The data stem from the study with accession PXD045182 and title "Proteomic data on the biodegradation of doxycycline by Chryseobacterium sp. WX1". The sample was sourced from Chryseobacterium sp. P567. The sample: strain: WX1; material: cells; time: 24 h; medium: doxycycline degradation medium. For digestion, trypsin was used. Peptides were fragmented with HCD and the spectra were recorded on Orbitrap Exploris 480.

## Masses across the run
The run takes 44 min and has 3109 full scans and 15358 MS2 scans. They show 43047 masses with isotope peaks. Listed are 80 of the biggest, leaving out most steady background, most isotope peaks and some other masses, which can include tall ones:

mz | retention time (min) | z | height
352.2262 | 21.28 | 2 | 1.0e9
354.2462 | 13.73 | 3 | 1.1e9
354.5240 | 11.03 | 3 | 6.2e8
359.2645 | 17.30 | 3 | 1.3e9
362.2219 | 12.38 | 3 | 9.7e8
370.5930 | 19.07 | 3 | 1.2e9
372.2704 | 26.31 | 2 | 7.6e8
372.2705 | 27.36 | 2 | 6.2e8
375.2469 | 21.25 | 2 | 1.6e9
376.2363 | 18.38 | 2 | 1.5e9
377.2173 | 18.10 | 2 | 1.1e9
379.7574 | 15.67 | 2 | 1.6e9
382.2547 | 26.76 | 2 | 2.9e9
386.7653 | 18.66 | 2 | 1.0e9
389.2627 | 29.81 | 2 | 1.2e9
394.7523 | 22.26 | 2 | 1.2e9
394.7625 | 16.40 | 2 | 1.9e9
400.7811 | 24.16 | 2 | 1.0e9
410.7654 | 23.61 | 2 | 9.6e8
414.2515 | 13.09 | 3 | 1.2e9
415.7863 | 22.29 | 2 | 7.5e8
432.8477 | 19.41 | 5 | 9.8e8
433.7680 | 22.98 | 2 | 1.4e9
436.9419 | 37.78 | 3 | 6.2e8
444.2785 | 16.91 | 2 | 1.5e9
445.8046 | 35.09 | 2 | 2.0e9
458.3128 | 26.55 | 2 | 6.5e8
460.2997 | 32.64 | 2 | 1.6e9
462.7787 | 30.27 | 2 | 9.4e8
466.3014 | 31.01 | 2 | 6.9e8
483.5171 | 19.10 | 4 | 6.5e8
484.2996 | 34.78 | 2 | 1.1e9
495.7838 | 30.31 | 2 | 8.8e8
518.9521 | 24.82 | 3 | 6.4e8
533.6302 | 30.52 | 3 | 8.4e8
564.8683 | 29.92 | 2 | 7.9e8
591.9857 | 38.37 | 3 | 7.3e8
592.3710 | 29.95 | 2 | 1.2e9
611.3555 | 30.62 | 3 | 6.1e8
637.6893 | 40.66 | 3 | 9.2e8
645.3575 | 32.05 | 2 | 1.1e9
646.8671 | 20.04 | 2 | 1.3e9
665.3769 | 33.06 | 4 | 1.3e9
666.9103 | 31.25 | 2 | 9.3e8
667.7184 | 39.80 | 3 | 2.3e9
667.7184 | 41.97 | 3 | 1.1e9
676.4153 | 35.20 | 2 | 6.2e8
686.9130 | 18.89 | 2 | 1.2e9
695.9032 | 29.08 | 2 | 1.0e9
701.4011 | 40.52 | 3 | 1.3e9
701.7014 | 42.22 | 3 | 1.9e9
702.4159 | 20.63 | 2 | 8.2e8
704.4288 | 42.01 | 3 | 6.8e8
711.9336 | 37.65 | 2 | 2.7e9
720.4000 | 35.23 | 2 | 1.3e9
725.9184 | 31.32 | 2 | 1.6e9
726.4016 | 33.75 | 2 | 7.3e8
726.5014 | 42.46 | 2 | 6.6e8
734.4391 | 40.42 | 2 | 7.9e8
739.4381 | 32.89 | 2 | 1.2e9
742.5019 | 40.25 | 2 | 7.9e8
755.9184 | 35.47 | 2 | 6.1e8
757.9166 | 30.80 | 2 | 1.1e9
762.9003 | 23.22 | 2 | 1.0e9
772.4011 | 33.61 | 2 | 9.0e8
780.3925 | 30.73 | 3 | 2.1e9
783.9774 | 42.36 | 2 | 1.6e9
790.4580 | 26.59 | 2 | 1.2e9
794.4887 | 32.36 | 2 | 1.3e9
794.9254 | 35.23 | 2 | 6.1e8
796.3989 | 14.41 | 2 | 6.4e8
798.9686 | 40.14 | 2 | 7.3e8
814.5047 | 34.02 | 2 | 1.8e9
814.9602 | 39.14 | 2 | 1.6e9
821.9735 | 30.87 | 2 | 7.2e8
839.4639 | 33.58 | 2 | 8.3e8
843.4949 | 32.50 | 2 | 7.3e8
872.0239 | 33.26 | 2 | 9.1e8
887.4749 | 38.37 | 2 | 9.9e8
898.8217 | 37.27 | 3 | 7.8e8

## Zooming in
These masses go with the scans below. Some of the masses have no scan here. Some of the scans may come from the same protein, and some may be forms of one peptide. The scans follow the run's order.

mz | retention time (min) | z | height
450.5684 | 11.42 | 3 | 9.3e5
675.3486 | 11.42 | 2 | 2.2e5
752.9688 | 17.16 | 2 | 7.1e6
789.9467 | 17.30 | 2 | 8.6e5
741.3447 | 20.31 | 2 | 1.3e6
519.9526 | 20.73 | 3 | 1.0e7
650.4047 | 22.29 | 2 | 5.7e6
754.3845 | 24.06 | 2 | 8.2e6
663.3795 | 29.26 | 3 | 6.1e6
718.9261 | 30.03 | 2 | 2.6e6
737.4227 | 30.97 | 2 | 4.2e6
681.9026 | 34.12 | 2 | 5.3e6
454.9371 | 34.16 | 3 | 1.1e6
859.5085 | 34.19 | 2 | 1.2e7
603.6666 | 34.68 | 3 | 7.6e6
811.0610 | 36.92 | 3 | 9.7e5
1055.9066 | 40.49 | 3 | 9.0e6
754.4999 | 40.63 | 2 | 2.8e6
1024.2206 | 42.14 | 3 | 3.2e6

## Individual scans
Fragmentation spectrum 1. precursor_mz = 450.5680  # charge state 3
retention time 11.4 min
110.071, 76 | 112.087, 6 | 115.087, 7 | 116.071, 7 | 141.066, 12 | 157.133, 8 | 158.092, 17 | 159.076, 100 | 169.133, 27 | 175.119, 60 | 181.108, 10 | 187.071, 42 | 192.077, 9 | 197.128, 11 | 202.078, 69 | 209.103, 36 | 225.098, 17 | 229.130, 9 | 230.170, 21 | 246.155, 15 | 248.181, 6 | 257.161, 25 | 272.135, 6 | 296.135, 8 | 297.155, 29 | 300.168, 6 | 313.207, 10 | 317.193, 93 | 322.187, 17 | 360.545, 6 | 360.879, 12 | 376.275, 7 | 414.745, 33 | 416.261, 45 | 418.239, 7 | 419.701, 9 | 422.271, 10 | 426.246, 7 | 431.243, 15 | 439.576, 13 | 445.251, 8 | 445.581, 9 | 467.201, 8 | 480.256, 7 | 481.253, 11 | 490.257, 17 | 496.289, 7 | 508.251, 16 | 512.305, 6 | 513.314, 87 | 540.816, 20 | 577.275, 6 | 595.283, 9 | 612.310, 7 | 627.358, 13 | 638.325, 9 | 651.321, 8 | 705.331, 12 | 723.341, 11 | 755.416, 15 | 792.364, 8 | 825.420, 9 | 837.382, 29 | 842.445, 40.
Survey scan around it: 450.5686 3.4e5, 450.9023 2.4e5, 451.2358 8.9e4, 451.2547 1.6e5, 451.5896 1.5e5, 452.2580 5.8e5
Sequence: DALAHSQNPVAAR (0.99)
From: Peptidoglycan glycosyltransferase (EG352_15760, A0A4U8W0J2, Chryseobacterium indologenes)
Ion assignments: 159.076 (a2); 317.193 (y3); 513.314 (y5); 110.071 (immonium H); 175.119 (y1); 416.261 (y4); 187.071 (b2); 842.445 (y8); 209.103 (int. AH); 837.382 (b8); 169.133 (int. PV-CO); 257.161 (y5++); 490.257 (y9++); 158.092 (y1-NH3); 225.098 (int. HS); 322.187 (int. LAH); 508.251 (b5); 755.416 (y7); 246.155 (y2); 627.358 (y6); 705.331 (b7-H2O); 481.253 (y9-H2O++); 723.341 (b7); 197.128 (int. PV); 181.108 (int. AH-CO); 595.283 (b6); 229.130 (y2-NH3); 825.420 (y8-NH3); 467.201 (int. HSQN); 296.135 (int. AHS); 496.289 (y5-NH3); 480.256 (a5); 112.087 (immonium R-NH3); 300.168 (y3-NH3); 577.275 (b6-H2O)

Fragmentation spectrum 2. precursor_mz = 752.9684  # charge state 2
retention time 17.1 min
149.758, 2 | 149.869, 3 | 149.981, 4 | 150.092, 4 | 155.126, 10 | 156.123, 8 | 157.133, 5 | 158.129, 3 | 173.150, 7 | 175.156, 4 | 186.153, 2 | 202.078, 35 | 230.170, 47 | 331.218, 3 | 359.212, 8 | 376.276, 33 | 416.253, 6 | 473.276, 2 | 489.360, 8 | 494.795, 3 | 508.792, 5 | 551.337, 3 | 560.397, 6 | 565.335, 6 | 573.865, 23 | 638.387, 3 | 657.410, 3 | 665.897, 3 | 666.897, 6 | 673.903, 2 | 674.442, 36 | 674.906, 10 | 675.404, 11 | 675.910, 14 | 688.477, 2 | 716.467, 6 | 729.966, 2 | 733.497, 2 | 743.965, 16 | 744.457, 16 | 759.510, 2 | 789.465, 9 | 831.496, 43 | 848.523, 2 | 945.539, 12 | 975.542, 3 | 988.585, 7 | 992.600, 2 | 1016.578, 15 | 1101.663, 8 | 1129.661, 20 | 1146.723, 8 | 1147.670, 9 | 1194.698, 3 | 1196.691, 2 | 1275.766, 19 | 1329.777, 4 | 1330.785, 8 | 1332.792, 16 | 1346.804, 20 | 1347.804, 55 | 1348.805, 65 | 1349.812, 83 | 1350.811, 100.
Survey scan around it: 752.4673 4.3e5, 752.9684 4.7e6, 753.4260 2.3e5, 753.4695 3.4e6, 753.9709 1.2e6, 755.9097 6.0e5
Sequence: [+229.1629]-EK[+229.1629]DNALK[+229.1629] (0.99)
From: PglZ domain-containing protein (EU348_04975, A0A411DJM0, Chryseobacterium indologenes)
Ion assignments: 230.170 (cleaved tag); 831.496 (b3); 674.442 (y4); 376.276 (y1); 573.865 (y6++); 1129.661 (b6); 743.965 (parent-H2O++); 744.457 (parent-NH3++); 1016.578 (b5); 945.539 (b4); 789.465 (y5); 489.360 (y2); 359.212 (b1); 1146.723 (y6); 1101.663 (a6); 988.585 (a5); 560.397 (y3); 565.335 (b6++); 716.467 (b2); 508.792 (b5++); 657.410 (y4-NH3); 331.218 (a1); 688.477 (a2); 473.276 (b4++)

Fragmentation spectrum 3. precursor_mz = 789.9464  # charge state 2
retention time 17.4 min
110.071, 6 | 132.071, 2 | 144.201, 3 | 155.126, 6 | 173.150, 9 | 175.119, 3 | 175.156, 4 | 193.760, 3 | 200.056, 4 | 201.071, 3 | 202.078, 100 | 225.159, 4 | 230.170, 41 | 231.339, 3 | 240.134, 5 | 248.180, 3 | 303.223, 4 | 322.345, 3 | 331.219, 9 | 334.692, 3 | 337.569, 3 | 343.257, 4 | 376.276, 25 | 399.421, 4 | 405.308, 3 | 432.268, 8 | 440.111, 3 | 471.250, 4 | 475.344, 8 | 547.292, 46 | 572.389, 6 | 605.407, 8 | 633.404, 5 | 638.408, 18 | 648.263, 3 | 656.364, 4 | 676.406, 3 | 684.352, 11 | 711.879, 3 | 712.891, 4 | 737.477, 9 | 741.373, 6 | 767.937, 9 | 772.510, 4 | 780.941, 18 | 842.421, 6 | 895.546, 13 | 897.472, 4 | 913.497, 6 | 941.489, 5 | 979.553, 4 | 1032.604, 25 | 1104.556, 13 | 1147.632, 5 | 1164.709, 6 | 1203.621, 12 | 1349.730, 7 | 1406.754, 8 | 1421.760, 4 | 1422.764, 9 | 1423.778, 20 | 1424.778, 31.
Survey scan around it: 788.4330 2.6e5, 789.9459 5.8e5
Sequence: [+229.1629]-TTDHGTVYVK[+229.1629] (0.99)
From: PglZ domain-containing protein (EU348_04975, A0A411DJM0, Chryseobacterium indologenes)
Ion assignments: 547.292 (b3); 230.170 (cleaved tag); 1032.604 (y7); 376.276 (y1); 638.408 (y3); 780.941 (parent-H2O++); 1104.556 (b8); 895.546 (y6); 1203.621 (b9); 684.352 (b4); 737.477 (y4); 331.219 (b1); 475.344 (y2); 432.268 (b2); 110.071 (immonium H); 842.421 (b6); 913.497 (a7); 741.373 (b5); 941.489 (b7); 1147.632 (y8); 303.223 (a1); 471.250 (b7++)

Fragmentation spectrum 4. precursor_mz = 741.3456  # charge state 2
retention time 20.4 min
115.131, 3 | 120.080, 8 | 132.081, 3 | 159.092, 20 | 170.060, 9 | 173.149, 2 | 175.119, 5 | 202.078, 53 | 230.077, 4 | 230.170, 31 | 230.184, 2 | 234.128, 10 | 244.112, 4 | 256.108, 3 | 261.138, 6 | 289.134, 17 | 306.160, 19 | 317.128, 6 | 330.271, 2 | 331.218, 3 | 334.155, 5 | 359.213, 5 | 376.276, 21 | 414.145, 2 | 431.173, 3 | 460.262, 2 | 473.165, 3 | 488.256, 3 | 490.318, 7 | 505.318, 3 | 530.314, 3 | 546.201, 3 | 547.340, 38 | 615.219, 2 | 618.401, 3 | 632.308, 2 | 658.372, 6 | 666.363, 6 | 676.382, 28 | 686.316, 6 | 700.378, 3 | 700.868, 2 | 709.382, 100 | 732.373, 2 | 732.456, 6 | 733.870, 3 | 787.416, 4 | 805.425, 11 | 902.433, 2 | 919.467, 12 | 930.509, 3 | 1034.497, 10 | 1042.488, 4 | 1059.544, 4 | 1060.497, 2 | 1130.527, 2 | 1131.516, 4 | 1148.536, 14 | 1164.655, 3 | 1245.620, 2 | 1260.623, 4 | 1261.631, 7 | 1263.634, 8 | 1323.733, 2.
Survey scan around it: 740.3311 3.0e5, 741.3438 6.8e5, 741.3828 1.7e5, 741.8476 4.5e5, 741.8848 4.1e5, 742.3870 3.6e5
Sequence: WFNDNEEGNK[+229.1629] (0.99)
From: PglZ domain-containing protein (EU348_04975, A0A411DJM0, Chryseobacterium indologenes)
Ion assignments: 547.340 (y3); 230.170 (cleaved tag); 676.382 (y4); 376.276 (y1); 159.092 (immonium W); 306.160 (a2); 1148.536 (y8); 919.467 (y6); 805.425 (y5); 1034.497 (y7); 120.080 (immonium F); 490.318 (y2); 658.372 (y4-H2O); 334.155 (b2); 787.416 (y5-H2O); 1131.516 (y8-NH3); 530.314 (y3-NH3); 431.173 (b3-NH3); 473.165 (int. NDNE); 546.201 (b4-NH3); 1130.527 (y8-H2O); 902.433 (y6-NH3)

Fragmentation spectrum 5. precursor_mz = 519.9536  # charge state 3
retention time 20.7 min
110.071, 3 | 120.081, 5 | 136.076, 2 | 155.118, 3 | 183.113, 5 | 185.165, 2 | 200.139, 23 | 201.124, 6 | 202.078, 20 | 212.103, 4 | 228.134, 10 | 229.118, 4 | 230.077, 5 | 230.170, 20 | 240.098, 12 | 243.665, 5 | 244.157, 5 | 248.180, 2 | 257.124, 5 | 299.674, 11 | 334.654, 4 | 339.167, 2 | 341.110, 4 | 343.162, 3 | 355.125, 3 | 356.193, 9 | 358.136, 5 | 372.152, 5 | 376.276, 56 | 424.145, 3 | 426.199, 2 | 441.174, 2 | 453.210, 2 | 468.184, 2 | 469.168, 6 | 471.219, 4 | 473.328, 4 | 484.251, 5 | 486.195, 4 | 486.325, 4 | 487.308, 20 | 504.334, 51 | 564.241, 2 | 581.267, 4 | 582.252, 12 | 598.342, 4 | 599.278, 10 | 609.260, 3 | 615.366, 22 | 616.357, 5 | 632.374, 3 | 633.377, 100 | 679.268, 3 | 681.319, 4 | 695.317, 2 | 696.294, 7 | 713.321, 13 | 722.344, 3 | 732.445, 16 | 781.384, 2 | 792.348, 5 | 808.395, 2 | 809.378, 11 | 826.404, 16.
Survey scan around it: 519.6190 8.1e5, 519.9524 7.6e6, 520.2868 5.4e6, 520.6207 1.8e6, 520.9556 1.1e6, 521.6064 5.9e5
Sequence: NLQQDNLVEQK[+229.1629] (0.99)
From: PglZ domain-containing protein (EU348_04975, A0A411DJM0, Chryseobacterium indologenes)
Ion assignments: 633.377 (y3); 376.276 (y1); 504.334 (y2); 200.139 (a2); 615.366 (y3-H2O); 487.308 (y2-NH3); 230.170 (cleaved tag); 732.445 (y4); 826.404 (b7); 713.321 (b6); 582.252 (b5-NH3); 809.378 (b7-NH3); 599.278 (b5); 228.134 (b2); 356.193 (b3); 696.294 (b6-NH3); 201.124 (int. VE-CO); 358.136 (int. QDN); 484.251 (b4); 244.157 (y2-NH3++); 616.357 (y3-NH3); 257.124 (int. QQ); 230.077 (int. DN); 372.152 (int. QQD); 486.195 (int. QQDN); 581.267 (b5-H2O); 486.325 (y2-H2O); 471.219 (int. QDNL); 229.118 (int. VE); 343.162 (int. DNL); 339.167 (b3-NH3); 695.317 (b6-H2O); 808.395 (b7-H2O)

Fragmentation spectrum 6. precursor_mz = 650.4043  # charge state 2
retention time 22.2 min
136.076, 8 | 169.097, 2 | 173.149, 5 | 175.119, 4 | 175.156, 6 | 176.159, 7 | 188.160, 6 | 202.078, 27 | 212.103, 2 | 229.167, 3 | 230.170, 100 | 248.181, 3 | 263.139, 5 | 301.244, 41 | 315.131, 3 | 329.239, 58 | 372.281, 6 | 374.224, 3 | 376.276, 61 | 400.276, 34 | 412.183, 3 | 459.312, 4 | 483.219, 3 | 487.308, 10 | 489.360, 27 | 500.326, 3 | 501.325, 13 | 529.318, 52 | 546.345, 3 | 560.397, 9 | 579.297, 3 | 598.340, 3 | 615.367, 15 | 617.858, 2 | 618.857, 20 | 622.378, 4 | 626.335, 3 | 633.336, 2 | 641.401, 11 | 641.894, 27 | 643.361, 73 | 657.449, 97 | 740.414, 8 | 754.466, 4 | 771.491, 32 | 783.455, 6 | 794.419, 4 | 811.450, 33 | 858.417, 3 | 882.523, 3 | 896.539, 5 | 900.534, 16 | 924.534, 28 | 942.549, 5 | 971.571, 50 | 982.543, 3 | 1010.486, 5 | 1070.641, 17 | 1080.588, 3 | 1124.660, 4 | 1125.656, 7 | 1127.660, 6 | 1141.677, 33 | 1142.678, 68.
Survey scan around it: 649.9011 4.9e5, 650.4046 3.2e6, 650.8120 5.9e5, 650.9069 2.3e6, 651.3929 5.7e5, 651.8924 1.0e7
Sequence: [+229.1629]-VAENPAIK[+229.1629] (0.99)
From: a variant or close relative of Uncharacterized protein (EU348_03895, A0A411DJ26, Chryseobacterium indologenes)
Ion assignments: 230.170 (cleaved tag); 657.449 (y4); 643.361 (b4); 376.276 (y1); 329.239 (b1); 529.318 (b3); 971.571 (y7); 301.244 (a1); 400.276 (b2); 811.450 (b6); 771.491 (y5); 924.534 (b7); 641.894 (parent-NH3++); 489.360 (y2); 900.534 (y6); 615.367 (a4); 501.325 (a3); 641.401 (parent-H2O++); 560.397 (y3); 740.414 (b5); 783.455 (a6); 372.281 (a2); 896.539 (a7); 754.466 (y5-NH3); 794.419 (b6-NH3); 626.335 (b4-NH3); 882.523 (y6-H2O); 412.183 (int. AENP); 315.131 (int. AEN); 212.103 (int. NP); 169.097 (int. PA)

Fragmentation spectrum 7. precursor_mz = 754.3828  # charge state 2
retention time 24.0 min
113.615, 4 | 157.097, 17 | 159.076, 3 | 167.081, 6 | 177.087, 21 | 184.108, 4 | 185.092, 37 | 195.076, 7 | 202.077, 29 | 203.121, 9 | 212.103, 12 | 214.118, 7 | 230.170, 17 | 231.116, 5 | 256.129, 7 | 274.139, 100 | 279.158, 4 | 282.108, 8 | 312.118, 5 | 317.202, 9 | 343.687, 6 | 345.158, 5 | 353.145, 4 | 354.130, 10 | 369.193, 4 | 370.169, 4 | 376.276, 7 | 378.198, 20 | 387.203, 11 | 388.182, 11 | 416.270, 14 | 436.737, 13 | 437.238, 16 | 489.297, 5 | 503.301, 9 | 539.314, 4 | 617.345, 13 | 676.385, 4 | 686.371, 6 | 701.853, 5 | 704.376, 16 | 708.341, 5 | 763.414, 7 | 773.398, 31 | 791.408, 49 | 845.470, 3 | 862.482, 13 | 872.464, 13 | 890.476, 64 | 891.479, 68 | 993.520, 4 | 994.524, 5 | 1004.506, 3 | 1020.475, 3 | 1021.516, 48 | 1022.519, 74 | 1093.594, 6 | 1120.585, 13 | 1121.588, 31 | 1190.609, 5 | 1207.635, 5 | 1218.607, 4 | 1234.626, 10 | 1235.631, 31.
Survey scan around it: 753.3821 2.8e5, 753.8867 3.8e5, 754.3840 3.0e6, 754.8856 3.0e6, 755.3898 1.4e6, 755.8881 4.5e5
Sequence: [+229.1629]-SVSNSSVMVNPSA (0.99)
From: Uncharacterized protein (EU348_03895, A0A411DJ26, Chryseobacterium indologenes)
Ion assignments: 274.139 (y3); 891.479 (b7 iso1); 890.476 (b7); 791.408 (b6); 1021.516 (b8); 185.092 (int. PS); 773.398 (b6-H2O); 177.087 (y2); 157.097 (int. PS-CO); 230.170 (cleaved tag); 704.376 (b5); 416.270 (b2); 1120.585 (b9); 617.345 (b4); 872.464 (b7-H2O); 862.482 (a7); 212.103 (int. NP); 388.182 (y4); 1234.626 (b10); 503.301 (b3); 317.202 (b1); 203.121 (int. VM-CO); 256.129 (y3-H2O); 763.414 (a6); 214.118 (int. VN); 686.371 (b5-H2O); 167.081 (int. PS-H2O); 231.116 (int. VM); 345.158 (int. MVN); 370.169 (y4-H2O); 184.108 (int. NP-CO); 993.520 (a8); 676.385 (a5); 159.076 (y2-H2O)

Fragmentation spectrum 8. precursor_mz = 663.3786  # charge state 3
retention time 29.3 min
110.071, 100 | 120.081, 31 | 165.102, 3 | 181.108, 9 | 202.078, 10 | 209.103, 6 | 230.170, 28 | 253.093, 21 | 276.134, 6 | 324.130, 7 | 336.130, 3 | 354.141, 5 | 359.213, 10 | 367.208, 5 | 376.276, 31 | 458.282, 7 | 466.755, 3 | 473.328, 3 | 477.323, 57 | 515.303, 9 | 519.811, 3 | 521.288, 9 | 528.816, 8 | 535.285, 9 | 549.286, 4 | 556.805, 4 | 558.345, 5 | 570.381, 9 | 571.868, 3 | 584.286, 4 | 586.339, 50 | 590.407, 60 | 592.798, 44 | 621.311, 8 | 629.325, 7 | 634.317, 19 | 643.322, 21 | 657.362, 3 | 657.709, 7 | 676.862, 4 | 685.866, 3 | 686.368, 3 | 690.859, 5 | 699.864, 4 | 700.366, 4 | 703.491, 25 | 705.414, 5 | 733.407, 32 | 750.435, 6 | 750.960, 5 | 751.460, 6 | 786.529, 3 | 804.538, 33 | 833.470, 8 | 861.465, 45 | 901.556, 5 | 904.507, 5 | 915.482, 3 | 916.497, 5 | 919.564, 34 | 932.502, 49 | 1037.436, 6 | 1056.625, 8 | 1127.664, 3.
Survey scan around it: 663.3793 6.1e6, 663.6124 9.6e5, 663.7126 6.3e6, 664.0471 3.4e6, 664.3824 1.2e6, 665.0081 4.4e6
Sequence: [+229.1629]-EVGAFQAHDTIITK[+229.1629] (0.99)
From: DUF2931 family protein (EU348_04375, A0A411DJF2, Chryseobacterium indologenes)
Ion assignments: 110.071 (immonium H); 590.407 (y3); 477.323 (y2); 586.339 (b4); 932.502 (b7); 861.465 (b6); 592.798 (b9++); 919.564 (y6); 804.538 (y5); 733.407 (b5); 120.081 (immonium F); 376.276 (y1); 230.170 (cleaved tag); 703.491 (y4); 643.322 (b10++); 253.093 (int. HD); 634.317 (b10-H2O++); 359.213 (b1); 181.108 (int. AH-CO); 535.285 (b8++); 515.303 (b3); 833.470 (a6); 1056.625 (y7); 528.816 (y7++); 657.709 (parent-NH3+++); 324.130 (int. AHD); 458.282 (b2); 209.103 (int. AH); 276.134 (int. FQ); 705.414 (a5); 690.859 (b11-H2O++); 354.141 (int. HDT); 904.507 (a7); 558.345 (a4); 901.556 (y6-H2O); 584.286 (b9-NH3++); 700.366 (b11++ iso1); 699.864 (b11++); 519.811 (y7-H2O++); 915.482 (b7-NH3); 786.529 (y5-H2O); 1127.664 (y8); 336.130 (int. HDT-H2O)

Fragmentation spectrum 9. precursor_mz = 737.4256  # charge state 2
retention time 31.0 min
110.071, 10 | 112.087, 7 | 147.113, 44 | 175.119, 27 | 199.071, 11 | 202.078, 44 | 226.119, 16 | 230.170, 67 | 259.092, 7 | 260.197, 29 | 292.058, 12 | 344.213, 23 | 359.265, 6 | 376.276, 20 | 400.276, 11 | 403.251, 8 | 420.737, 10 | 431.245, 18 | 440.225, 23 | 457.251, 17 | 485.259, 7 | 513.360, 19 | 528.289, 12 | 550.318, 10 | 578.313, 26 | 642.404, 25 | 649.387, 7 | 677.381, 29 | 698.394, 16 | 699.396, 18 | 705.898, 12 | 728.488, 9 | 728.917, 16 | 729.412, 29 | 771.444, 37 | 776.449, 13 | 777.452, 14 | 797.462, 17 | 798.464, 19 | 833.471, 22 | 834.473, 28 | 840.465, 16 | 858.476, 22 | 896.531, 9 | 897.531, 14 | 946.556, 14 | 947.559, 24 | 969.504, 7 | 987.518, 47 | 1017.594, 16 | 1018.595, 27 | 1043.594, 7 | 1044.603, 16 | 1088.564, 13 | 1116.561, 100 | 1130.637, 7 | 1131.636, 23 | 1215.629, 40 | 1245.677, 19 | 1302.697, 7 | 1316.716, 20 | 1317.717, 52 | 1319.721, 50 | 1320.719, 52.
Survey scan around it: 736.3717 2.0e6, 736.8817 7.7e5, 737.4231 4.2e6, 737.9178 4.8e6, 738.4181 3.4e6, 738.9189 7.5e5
Sequence: [+229.1629]-NSFVVGLAPQGR (0.99)
From: DUF2931 family protein (EU348_04375, A0A411DJF2, Chryseobacterium indologenes)
Ion assignments: 230.170 (cleaved tag); 677.381 (b4); 175.119 (y1); 578.313 (b3); 440.225 (y4-NH3); 344.213 (b1); 833.471 (b6); 431.245 (b2); 797.462 (y8); 457.251 (y4); 1017.594 (b8); 698.394 (y7); 946.556 (b7); 776.449 (b5); 528.289 (y5); 550.318 (a3); 896.531 (y9); 403.251 (a2); 649.387 (a4); 1130.637 (y11); 1043.594 (y10); 112.087 (immonium R-NH3)

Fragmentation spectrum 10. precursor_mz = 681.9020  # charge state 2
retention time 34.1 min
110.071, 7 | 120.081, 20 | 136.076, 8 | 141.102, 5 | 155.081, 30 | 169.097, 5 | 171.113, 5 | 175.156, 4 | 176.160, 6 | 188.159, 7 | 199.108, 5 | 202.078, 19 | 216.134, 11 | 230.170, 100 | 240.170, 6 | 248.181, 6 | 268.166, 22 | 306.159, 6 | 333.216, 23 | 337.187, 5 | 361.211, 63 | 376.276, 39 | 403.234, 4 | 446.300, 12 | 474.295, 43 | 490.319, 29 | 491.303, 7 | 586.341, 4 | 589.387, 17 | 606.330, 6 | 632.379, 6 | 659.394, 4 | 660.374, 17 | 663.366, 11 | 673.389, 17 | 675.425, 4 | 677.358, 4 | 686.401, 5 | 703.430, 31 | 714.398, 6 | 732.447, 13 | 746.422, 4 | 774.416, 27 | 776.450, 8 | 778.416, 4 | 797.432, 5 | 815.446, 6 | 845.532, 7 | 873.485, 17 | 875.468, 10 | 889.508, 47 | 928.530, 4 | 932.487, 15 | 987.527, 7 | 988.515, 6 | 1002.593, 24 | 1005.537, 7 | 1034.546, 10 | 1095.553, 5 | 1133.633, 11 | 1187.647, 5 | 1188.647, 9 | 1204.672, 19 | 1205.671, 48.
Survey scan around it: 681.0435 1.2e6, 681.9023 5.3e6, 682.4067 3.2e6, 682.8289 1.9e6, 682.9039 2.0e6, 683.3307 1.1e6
Sequence: [+229.1629]-MIWNVNK[+229.1629] (0.99)
From: Uncharacterized protein (EU348_03895, A0A411DJ26, Chryseobacterium indologenes)
Ion assignments: 230.170 (cleaved tag); 361.211 (b1); 889.508 (y5); 474.295 (b2); 376.276 (y1); 703.430 (y4); 490.319 (y2); 774.416 (b4); 1002.593 (y6); 333.216 (a1); 660.374 (b3); 673.389 (parent-NH3++); 589.387 (y3); 873.485 (b5); 446.300 (a2); 987.527 (b6); 632.379 (a3); 686.401 (y4-NH3); 746.422 (a4)

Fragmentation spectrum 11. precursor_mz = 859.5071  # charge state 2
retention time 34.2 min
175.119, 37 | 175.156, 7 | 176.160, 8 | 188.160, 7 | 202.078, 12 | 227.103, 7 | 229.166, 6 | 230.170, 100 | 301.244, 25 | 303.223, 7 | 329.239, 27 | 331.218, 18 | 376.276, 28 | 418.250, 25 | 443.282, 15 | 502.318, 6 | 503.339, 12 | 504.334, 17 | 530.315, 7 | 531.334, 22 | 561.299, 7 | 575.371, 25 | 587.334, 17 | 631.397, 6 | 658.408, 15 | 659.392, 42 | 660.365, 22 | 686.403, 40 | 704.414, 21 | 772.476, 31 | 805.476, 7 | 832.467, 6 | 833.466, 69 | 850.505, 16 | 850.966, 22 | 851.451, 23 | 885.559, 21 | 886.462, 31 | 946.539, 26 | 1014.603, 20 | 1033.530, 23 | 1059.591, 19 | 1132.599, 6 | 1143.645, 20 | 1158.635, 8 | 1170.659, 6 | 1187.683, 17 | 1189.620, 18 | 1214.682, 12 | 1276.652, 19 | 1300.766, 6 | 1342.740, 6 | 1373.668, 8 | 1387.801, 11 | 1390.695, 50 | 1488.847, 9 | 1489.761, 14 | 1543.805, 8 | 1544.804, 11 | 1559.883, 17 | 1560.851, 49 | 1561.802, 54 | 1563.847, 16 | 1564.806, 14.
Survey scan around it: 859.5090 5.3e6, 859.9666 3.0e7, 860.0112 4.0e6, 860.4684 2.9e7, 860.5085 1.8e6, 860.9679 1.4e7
Sequence: [+229.1629]-TSIQLLEEAQK[+229.1629] (0.99)
From: Lon protease (lon, A0A411DP11, Chryseobacterium indologenes)
Ion assignments: 230.170 (cleaved tag); 659.392 (b4); 686.403 (y4-H2O); 772.476 (b5); 376.276 (y1); 946.539 (y6); 575.371 (y3); 418.250 (b2); 531.334 (b3); 704.414 (y4); 885.559 (b6); 1014.603 (b7); 1143.645 (b8); 331.218 (b1); 1187.683 (y8); 504.334 (y2); 850.505 (parent-H2O++); 1214.682 (b9); 503.339 (a3); 1387.801 (y10); 530.315 (y7++); 303.223 (a1); 631.397 (a4); 1300.766 (y9); 1342.740 (b10); 1170.659 (y8-NH3)

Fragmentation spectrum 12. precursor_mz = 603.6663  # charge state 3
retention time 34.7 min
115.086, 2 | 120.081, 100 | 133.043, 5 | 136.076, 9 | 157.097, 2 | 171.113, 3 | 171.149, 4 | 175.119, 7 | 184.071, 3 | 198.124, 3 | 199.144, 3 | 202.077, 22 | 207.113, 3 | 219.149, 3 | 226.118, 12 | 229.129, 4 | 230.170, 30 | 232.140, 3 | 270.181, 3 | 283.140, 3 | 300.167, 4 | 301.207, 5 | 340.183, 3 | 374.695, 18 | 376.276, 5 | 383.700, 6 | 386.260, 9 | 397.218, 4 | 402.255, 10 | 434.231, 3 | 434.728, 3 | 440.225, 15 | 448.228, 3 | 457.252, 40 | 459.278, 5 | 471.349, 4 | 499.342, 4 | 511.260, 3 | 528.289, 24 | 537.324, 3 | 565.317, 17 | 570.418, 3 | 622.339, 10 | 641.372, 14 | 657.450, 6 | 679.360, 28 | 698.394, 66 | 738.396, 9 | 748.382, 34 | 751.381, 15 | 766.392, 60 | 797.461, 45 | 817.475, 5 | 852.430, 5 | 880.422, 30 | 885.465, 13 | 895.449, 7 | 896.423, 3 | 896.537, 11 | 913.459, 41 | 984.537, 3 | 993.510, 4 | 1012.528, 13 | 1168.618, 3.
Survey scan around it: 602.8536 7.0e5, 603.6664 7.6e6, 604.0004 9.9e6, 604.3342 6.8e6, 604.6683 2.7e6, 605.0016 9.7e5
Against scan 9, this peptide measures about 335.14 Da heavier. Shared peaks include that scan's y1, y4, y5, y7, y8 and y9. Shifted by that mass: scan 9's b1 to 679.360 (b4 here), b2 to 766.392 (b5 here), b3 to 913.459 (b6 here), b4 to 1012.528 (b7 here), b6 to 1168.618 (b9 here).
Sequence: [+229.1629]-ATYNSFVVGLAPQGR (0.99)
From: DUF2931 family protein (EU348_04375, A0A411DJF2, Chryseobacterium indologenes)
Ion assignments: 120.081 (immonium F); 698.394 (y7); 766.392 (b5); 797.461 (y8); 913.459 (b6); 457.252 (y4); 748.382 (b5-H2O); 230.170 (cleaved tag); 679.360 (b4); 528.289 (y5); 565.317 (b3); 440.225 (y4-NH3); 641.372 (y6); 1012.528 (b7); 885.465 (a6); 226.118 (int. PQ); 896.537 (y9); 402.255 (b2); 738.396 (a5); 136.076 (immonium Y); 175.119 (y1); 895.449 (b6-H2O); 301.207 (b1); 229.129 (y4++); 171.149 (int. VV-CO); 984.537 (a7); 270.181 (int. VGL); 283.140 (int. PQG); 232.140 (y2); 1168.618 (b9); 511.260 (y5-NH3); 171.113 (int. GL); 199.144 (int. VV); 537.324 (a3); 198.124 (int. PQ-CO); 157.097 (int. VG)

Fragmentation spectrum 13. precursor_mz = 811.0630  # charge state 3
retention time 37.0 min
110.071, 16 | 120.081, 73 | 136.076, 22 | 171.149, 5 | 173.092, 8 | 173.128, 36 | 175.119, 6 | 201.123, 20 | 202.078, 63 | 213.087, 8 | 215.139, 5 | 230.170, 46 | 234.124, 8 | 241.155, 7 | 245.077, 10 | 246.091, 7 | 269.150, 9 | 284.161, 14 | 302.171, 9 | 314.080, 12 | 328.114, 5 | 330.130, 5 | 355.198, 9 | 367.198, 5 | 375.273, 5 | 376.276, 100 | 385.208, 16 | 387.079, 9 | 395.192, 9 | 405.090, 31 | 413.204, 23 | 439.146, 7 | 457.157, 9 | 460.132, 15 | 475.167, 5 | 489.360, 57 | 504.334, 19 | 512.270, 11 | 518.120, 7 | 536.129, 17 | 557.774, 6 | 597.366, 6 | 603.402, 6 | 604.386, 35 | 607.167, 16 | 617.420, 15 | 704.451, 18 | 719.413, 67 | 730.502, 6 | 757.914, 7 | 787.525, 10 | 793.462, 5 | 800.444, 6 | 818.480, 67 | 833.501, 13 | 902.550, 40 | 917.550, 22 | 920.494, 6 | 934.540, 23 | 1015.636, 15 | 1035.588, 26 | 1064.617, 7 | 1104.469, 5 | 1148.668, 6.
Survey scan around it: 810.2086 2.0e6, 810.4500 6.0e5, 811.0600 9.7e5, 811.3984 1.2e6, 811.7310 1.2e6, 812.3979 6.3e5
Sequence: SITATSESTDEMNFVVDDIK[+229.1629] (0.90)
From: Uncharacterized protein (EU348_03895, A0A411DJ26, Chryseobacterium indologenes)
Ion assignments: 376.276 (y1); 120.081 (immonium F); 818.480 (y5); 719.413 (y4); 489.360 (y2); 230.170 (cleaved tag); 173.128 (a2); 604.386 (y3); 917.550 (y6); 201.123 (b2); 284.161 (b3-H2O); 245.077 (int. DE); 302.171 (b3); 355.198 (b4-H2O); 173.092 (int. TA); 1064.617 (y7); 246.091 (int. MN); 215.139 (int. IT); 1104.469 (b11-H2O); 330.130 (int. VDD)

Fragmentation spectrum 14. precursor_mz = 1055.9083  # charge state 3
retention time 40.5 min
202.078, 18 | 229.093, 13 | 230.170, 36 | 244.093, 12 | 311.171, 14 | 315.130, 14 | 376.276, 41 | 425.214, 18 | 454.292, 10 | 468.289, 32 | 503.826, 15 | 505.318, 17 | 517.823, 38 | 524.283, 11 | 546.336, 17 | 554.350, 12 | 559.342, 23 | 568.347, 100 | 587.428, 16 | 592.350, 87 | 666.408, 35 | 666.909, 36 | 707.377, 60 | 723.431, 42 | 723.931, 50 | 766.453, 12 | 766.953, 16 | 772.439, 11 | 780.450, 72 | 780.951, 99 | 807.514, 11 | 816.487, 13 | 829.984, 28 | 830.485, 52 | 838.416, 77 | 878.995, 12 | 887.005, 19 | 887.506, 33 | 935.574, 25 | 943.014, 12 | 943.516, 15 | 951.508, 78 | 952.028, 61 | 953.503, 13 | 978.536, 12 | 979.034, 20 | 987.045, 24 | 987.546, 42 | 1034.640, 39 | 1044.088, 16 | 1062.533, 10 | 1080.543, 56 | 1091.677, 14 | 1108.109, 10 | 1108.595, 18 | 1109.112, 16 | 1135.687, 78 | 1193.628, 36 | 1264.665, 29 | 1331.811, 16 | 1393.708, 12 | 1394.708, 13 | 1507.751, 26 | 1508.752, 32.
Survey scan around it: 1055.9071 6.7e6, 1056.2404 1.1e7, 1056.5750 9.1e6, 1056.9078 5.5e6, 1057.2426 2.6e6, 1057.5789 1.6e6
Sequence: [+229.1629]-K[+229.1629]GYQVTPVNNVNEALELMDSEK[+229.1629] (0.99)
From: PglZ domain-containing protein (EU348_04975, A0A411DJM0, Chryseobacterium indologenes)
Ion assignments: 568.347 (b6++); 780.951 (b10++ iso1); 592.350 (y3); 951.508 (y6); 1135.687 (b6); 838.416 (y5); 780.450 (b10++); 707.377 (y4); 1080.543 (y7); 830.485 (b11++ iso1); 723.931 (b9++ iso1); 723.431 (b9++); 987.546 (b14++ iso1); 376.276 (y1); 1034.640 (b5); 517.823 (b5++); 666.909 (b8++ iso1); 1193.628 (y8); 230.170 (cleaved tag); 666.408 (b8++); 887.506 (b12++ iso1); 468.289 (b4++); 1508.752 (y11 iso1); 1264.665 (y9); 829.984 (b11++); 1507.751 (y11); 935.574 (b4); 987.045 (b14++); 559.342 (b6-H2O++); 979.034 (b14-NH3++ iso1); 887.005 (b12++); 425.214 (int. PVNN); 505.318 (y2); 587.428 (b1); 1331.811 (b8); 943.516 (b13-NH3++ iso1); 311.171 (int. PVN); 315.130 (int. NEA); 229.093 (int. NN); 1394.708 (y10 iso1); 1393.708 (y10); 978.536 (b14-NH3++); 943.014 (b13-NH3++); 244.093 (int. NE); 807.514 (b3); 524.283 (int. PVNNV); 1062.533 (y7-H2O); 1108.109 (b16++)

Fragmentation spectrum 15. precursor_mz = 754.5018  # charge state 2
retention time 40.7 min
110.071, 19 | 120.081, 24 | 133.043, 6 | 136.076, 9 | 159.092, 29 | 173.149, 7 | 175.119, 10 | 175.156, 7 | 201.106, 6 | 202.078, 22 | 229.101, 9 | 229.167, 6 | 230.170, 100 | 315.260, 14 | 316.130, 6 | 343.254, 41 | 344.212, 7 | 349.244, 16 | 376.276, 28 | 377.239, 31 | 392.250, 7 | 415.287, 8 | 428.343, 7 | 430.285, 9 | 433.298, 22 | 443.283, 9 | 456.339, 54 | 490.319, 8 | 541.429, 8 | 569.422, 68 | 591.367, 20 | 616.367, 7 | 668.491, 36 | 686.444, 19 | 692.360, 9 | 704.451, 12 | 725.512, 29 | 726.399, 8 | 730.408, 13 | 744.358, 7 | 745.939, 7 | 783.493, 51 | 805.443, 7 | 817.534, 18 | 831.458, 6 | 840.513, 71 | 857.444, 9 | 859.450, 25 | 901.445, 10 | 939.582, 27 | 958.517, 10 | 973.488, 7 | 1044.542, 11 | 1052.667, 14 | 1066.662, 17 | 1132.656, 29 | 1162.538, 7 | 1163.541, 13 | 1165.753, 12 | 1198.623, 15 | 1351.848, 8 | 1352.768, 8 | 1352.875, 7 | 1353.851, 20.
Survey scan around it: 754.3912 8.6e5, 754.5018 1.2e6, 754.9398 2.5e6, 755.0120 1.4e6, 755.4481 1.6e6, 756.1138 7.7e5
Sequence: [+229.1629]-LLLVGPPGVGK[+229.1629] (0.99)
From: Lon protease (lon, A0A411DP11, Chryseobacterium indologenes)
Ion assignments: 230.170 (cleaved tag); 840.513 (y7); 569.422 (b3); 456.339 (b2); 783.493 (y6); 343.254 (b1); 668.491 (b4); 725.512 (b5); 376.276 (y1); 939.582 (y8); 433.298 (y2); 686.444 (y5); 315.260 (a1); 1052.667 (y9); 1165.753 (y10); 415.287 (y2-H2O); 541.429 (a3); 392.250 (y6++); 428.343 (a2)

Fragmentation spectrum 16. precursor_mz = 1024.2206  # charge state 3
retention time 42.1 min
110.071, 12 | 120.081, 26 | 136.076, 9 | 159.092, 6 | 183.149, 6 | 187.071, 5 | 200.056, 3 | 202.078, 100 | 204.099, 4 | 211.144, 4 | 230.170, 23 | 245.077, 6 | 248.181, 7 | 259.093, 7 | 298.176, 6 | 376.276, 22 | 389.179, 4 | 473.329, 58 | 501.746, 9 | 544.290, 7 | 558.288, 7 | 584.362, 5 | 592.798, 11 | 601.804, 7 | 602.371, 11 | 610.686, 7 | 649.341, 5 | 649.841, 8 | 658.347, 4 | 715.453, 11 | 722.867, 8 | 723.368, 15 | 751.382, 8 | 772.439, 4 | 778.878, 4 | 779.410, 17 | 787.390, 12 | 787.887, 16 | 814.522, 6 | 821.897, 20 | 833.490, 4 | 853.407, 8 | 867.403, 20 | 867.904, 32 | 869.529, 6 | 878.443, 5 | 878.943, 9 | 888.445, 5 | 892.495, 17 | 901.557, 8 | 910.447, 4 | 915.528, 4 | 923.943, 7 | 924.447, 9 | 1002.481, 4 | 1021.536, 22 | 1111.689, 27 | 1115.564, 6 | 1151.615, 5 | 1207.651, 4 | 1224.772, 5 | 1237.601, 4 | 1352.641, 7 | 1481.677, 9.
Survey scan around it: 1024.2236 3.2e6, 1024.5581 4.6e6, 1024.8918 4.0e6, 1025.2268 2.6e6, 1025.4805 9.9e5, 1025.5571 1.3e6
Sequence: [+229.1629]-ETYQHGGISLEEC[+57.0215]IIPISVLEPK[+229.1629] (0.99)
From: a variant or close relative of PglZ domain-containing protein (EU348_04975, A0A411DJM0, Chryseobacterium indologenes)
Ion assignments: 473.329 (y2); 867.904 (b13++ iso1); 1111.689 (y8); 230.170 (cleaved tag); 376.276 (y1); 867.403 (b13++); 787.887 (b12++ iso1); 110.071 (immonium H); 787.390 (b12++); 715.453 (y4); 602.371 (y3); 592.798 (b9-H2O++); 136.076 (immonium Y); 924.447 (b14++ iso1); 501.746 (b7++); 722.867 (b11++); 751.382 (b4); 901.557 (y6); 558.288 (b8++); 601.804 (b9++); 923.943 (b14++); 259.093 (int. EE); 183.149 (int. IP-CO); 1115.564 (b8); 814.522 (y5); 298.176 (int. PIS); 888.445 (b5); 584.362 (y3-H2O); 1224.772 (y9); 649.341 (b10-H2O++); 658.347 (b10++); 211.144 (int. IP); 778.878 (b12-NH3++); 1002.481 (b7)

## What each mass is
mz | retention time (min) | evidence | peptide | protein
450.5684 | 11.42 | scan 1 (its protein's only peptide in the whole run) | DALAHSQNPVAAR | Peptidoglycan glycosyltransferase (A0A4U8W0J2) (rests on one peptide)
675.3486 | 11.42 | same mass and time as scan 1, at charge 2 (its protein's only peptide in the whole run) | DALAHSQNPVAAR | Peptidoglycan glycosyltransferase (A0A4U8W0J2) (rests on one peptide)
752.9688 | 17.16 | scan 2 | [+229.1629]-EK[+229.1629]DNALK[+229.1629] | PglZ domain-containing protein (A0A411DJM0)
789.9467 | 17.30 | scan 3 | [+229.1629]-TTDHGTVYVK[+229.1629] | PglZ domain-containing protein (A0A411DJM0)
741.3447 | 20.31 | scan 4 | WFNDNEEGNK[+229.1629] | PglZ domain-containing protein (A0A411DJM0)
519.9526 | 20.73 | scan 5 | NLQQDNLVEQK[+229.1629] | PglZ domain-containing protein (A0A411DJM0)
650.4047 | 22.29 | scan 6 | [+229.1629]-VAENPAIK[+229.1629] | a variant or close relative of Uncharacterized protein (A0A411DJ26)
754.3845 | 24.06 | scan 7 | [+229.1629]-SVSNSSVMVNPSA | Uncharacterized protein (A0A411DJ26)
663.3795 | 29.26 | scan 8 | [+229.1629]-EVGAFQAHDTIITK[+229.1629] | DUF2931 family protein (A0A411DJF2)
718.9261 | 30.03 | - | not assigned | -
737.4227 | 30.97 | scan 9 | [+229.1629]-NSFVVGLAPQGR | DUF2931 family protein (A0A411DJF2)
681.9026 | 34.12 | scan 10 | [+229.1629]-MIWNVNK[+229.1629] | Uncharacterized protein (A0A411DJ26)
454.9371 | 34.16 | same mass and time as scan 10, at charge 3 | [+229.1629]-MIWNVNK[+229.1629] | Uncharacterized protein (A0A411DJ26)
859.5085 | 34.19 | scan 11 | [+229.1629]-TSIQLLEEAQK[+229.1629] | lon
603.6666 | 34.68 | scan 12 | [+229.1629]-ATYNSFVVGLAPQGR | DUF2931 family protein (A0A411DJF2)
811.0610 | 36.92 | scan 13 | SITATSESTDEMNFVVDDIK[+229.1629] | Uncharacterized protein (A0A411DJ26)
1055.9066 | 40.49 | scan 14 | [+229.1629]-K[+229.1629]GYQVTPVNNVNEALELMDSEK[+229.1629] | PglZ domain-containing protein (A0A411DJM0)
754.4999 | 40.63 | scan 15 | [+229.1629]-LLLVGPPGVGK[+229.1629] | lon
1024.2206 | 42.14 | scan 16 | [+229.1629]-ETYQHGGISLEEC[+57.0215]IIPISVLEPK[+229.1629] | a variant or close relative of PglZ domain-containing protein (A0A411DJM0)

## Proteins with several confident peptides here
- Scans 2, 3, 4, 5, 14 and 16: 6 peptides of PglZ domain-containing protein (EU348_04975, A0A411DJM0, Chryseobacterium indologenes) or of its close relatives.
- Scans 6, 7, 10 and 13: 4 peptides of Uncharacterized protein (EU348_03895, A0A411DJ26, Chryseobacterium indologenes) or of its close relatives.
- Scans 8, 9 and 12: 3 peptides of DUF2931 family protein (EU348_04375, A0A411DJF2, Chryseobacterium indologenes). These scans cover residues 132-146 and 159-172 of its 349 residues.
- Scans 11 and 15: 2 peptides of Lon protease (lon, A0A411DP11, Chryseobacterium indologenes). These scans cover residues 65-75 and 381-391 of its 801 residues.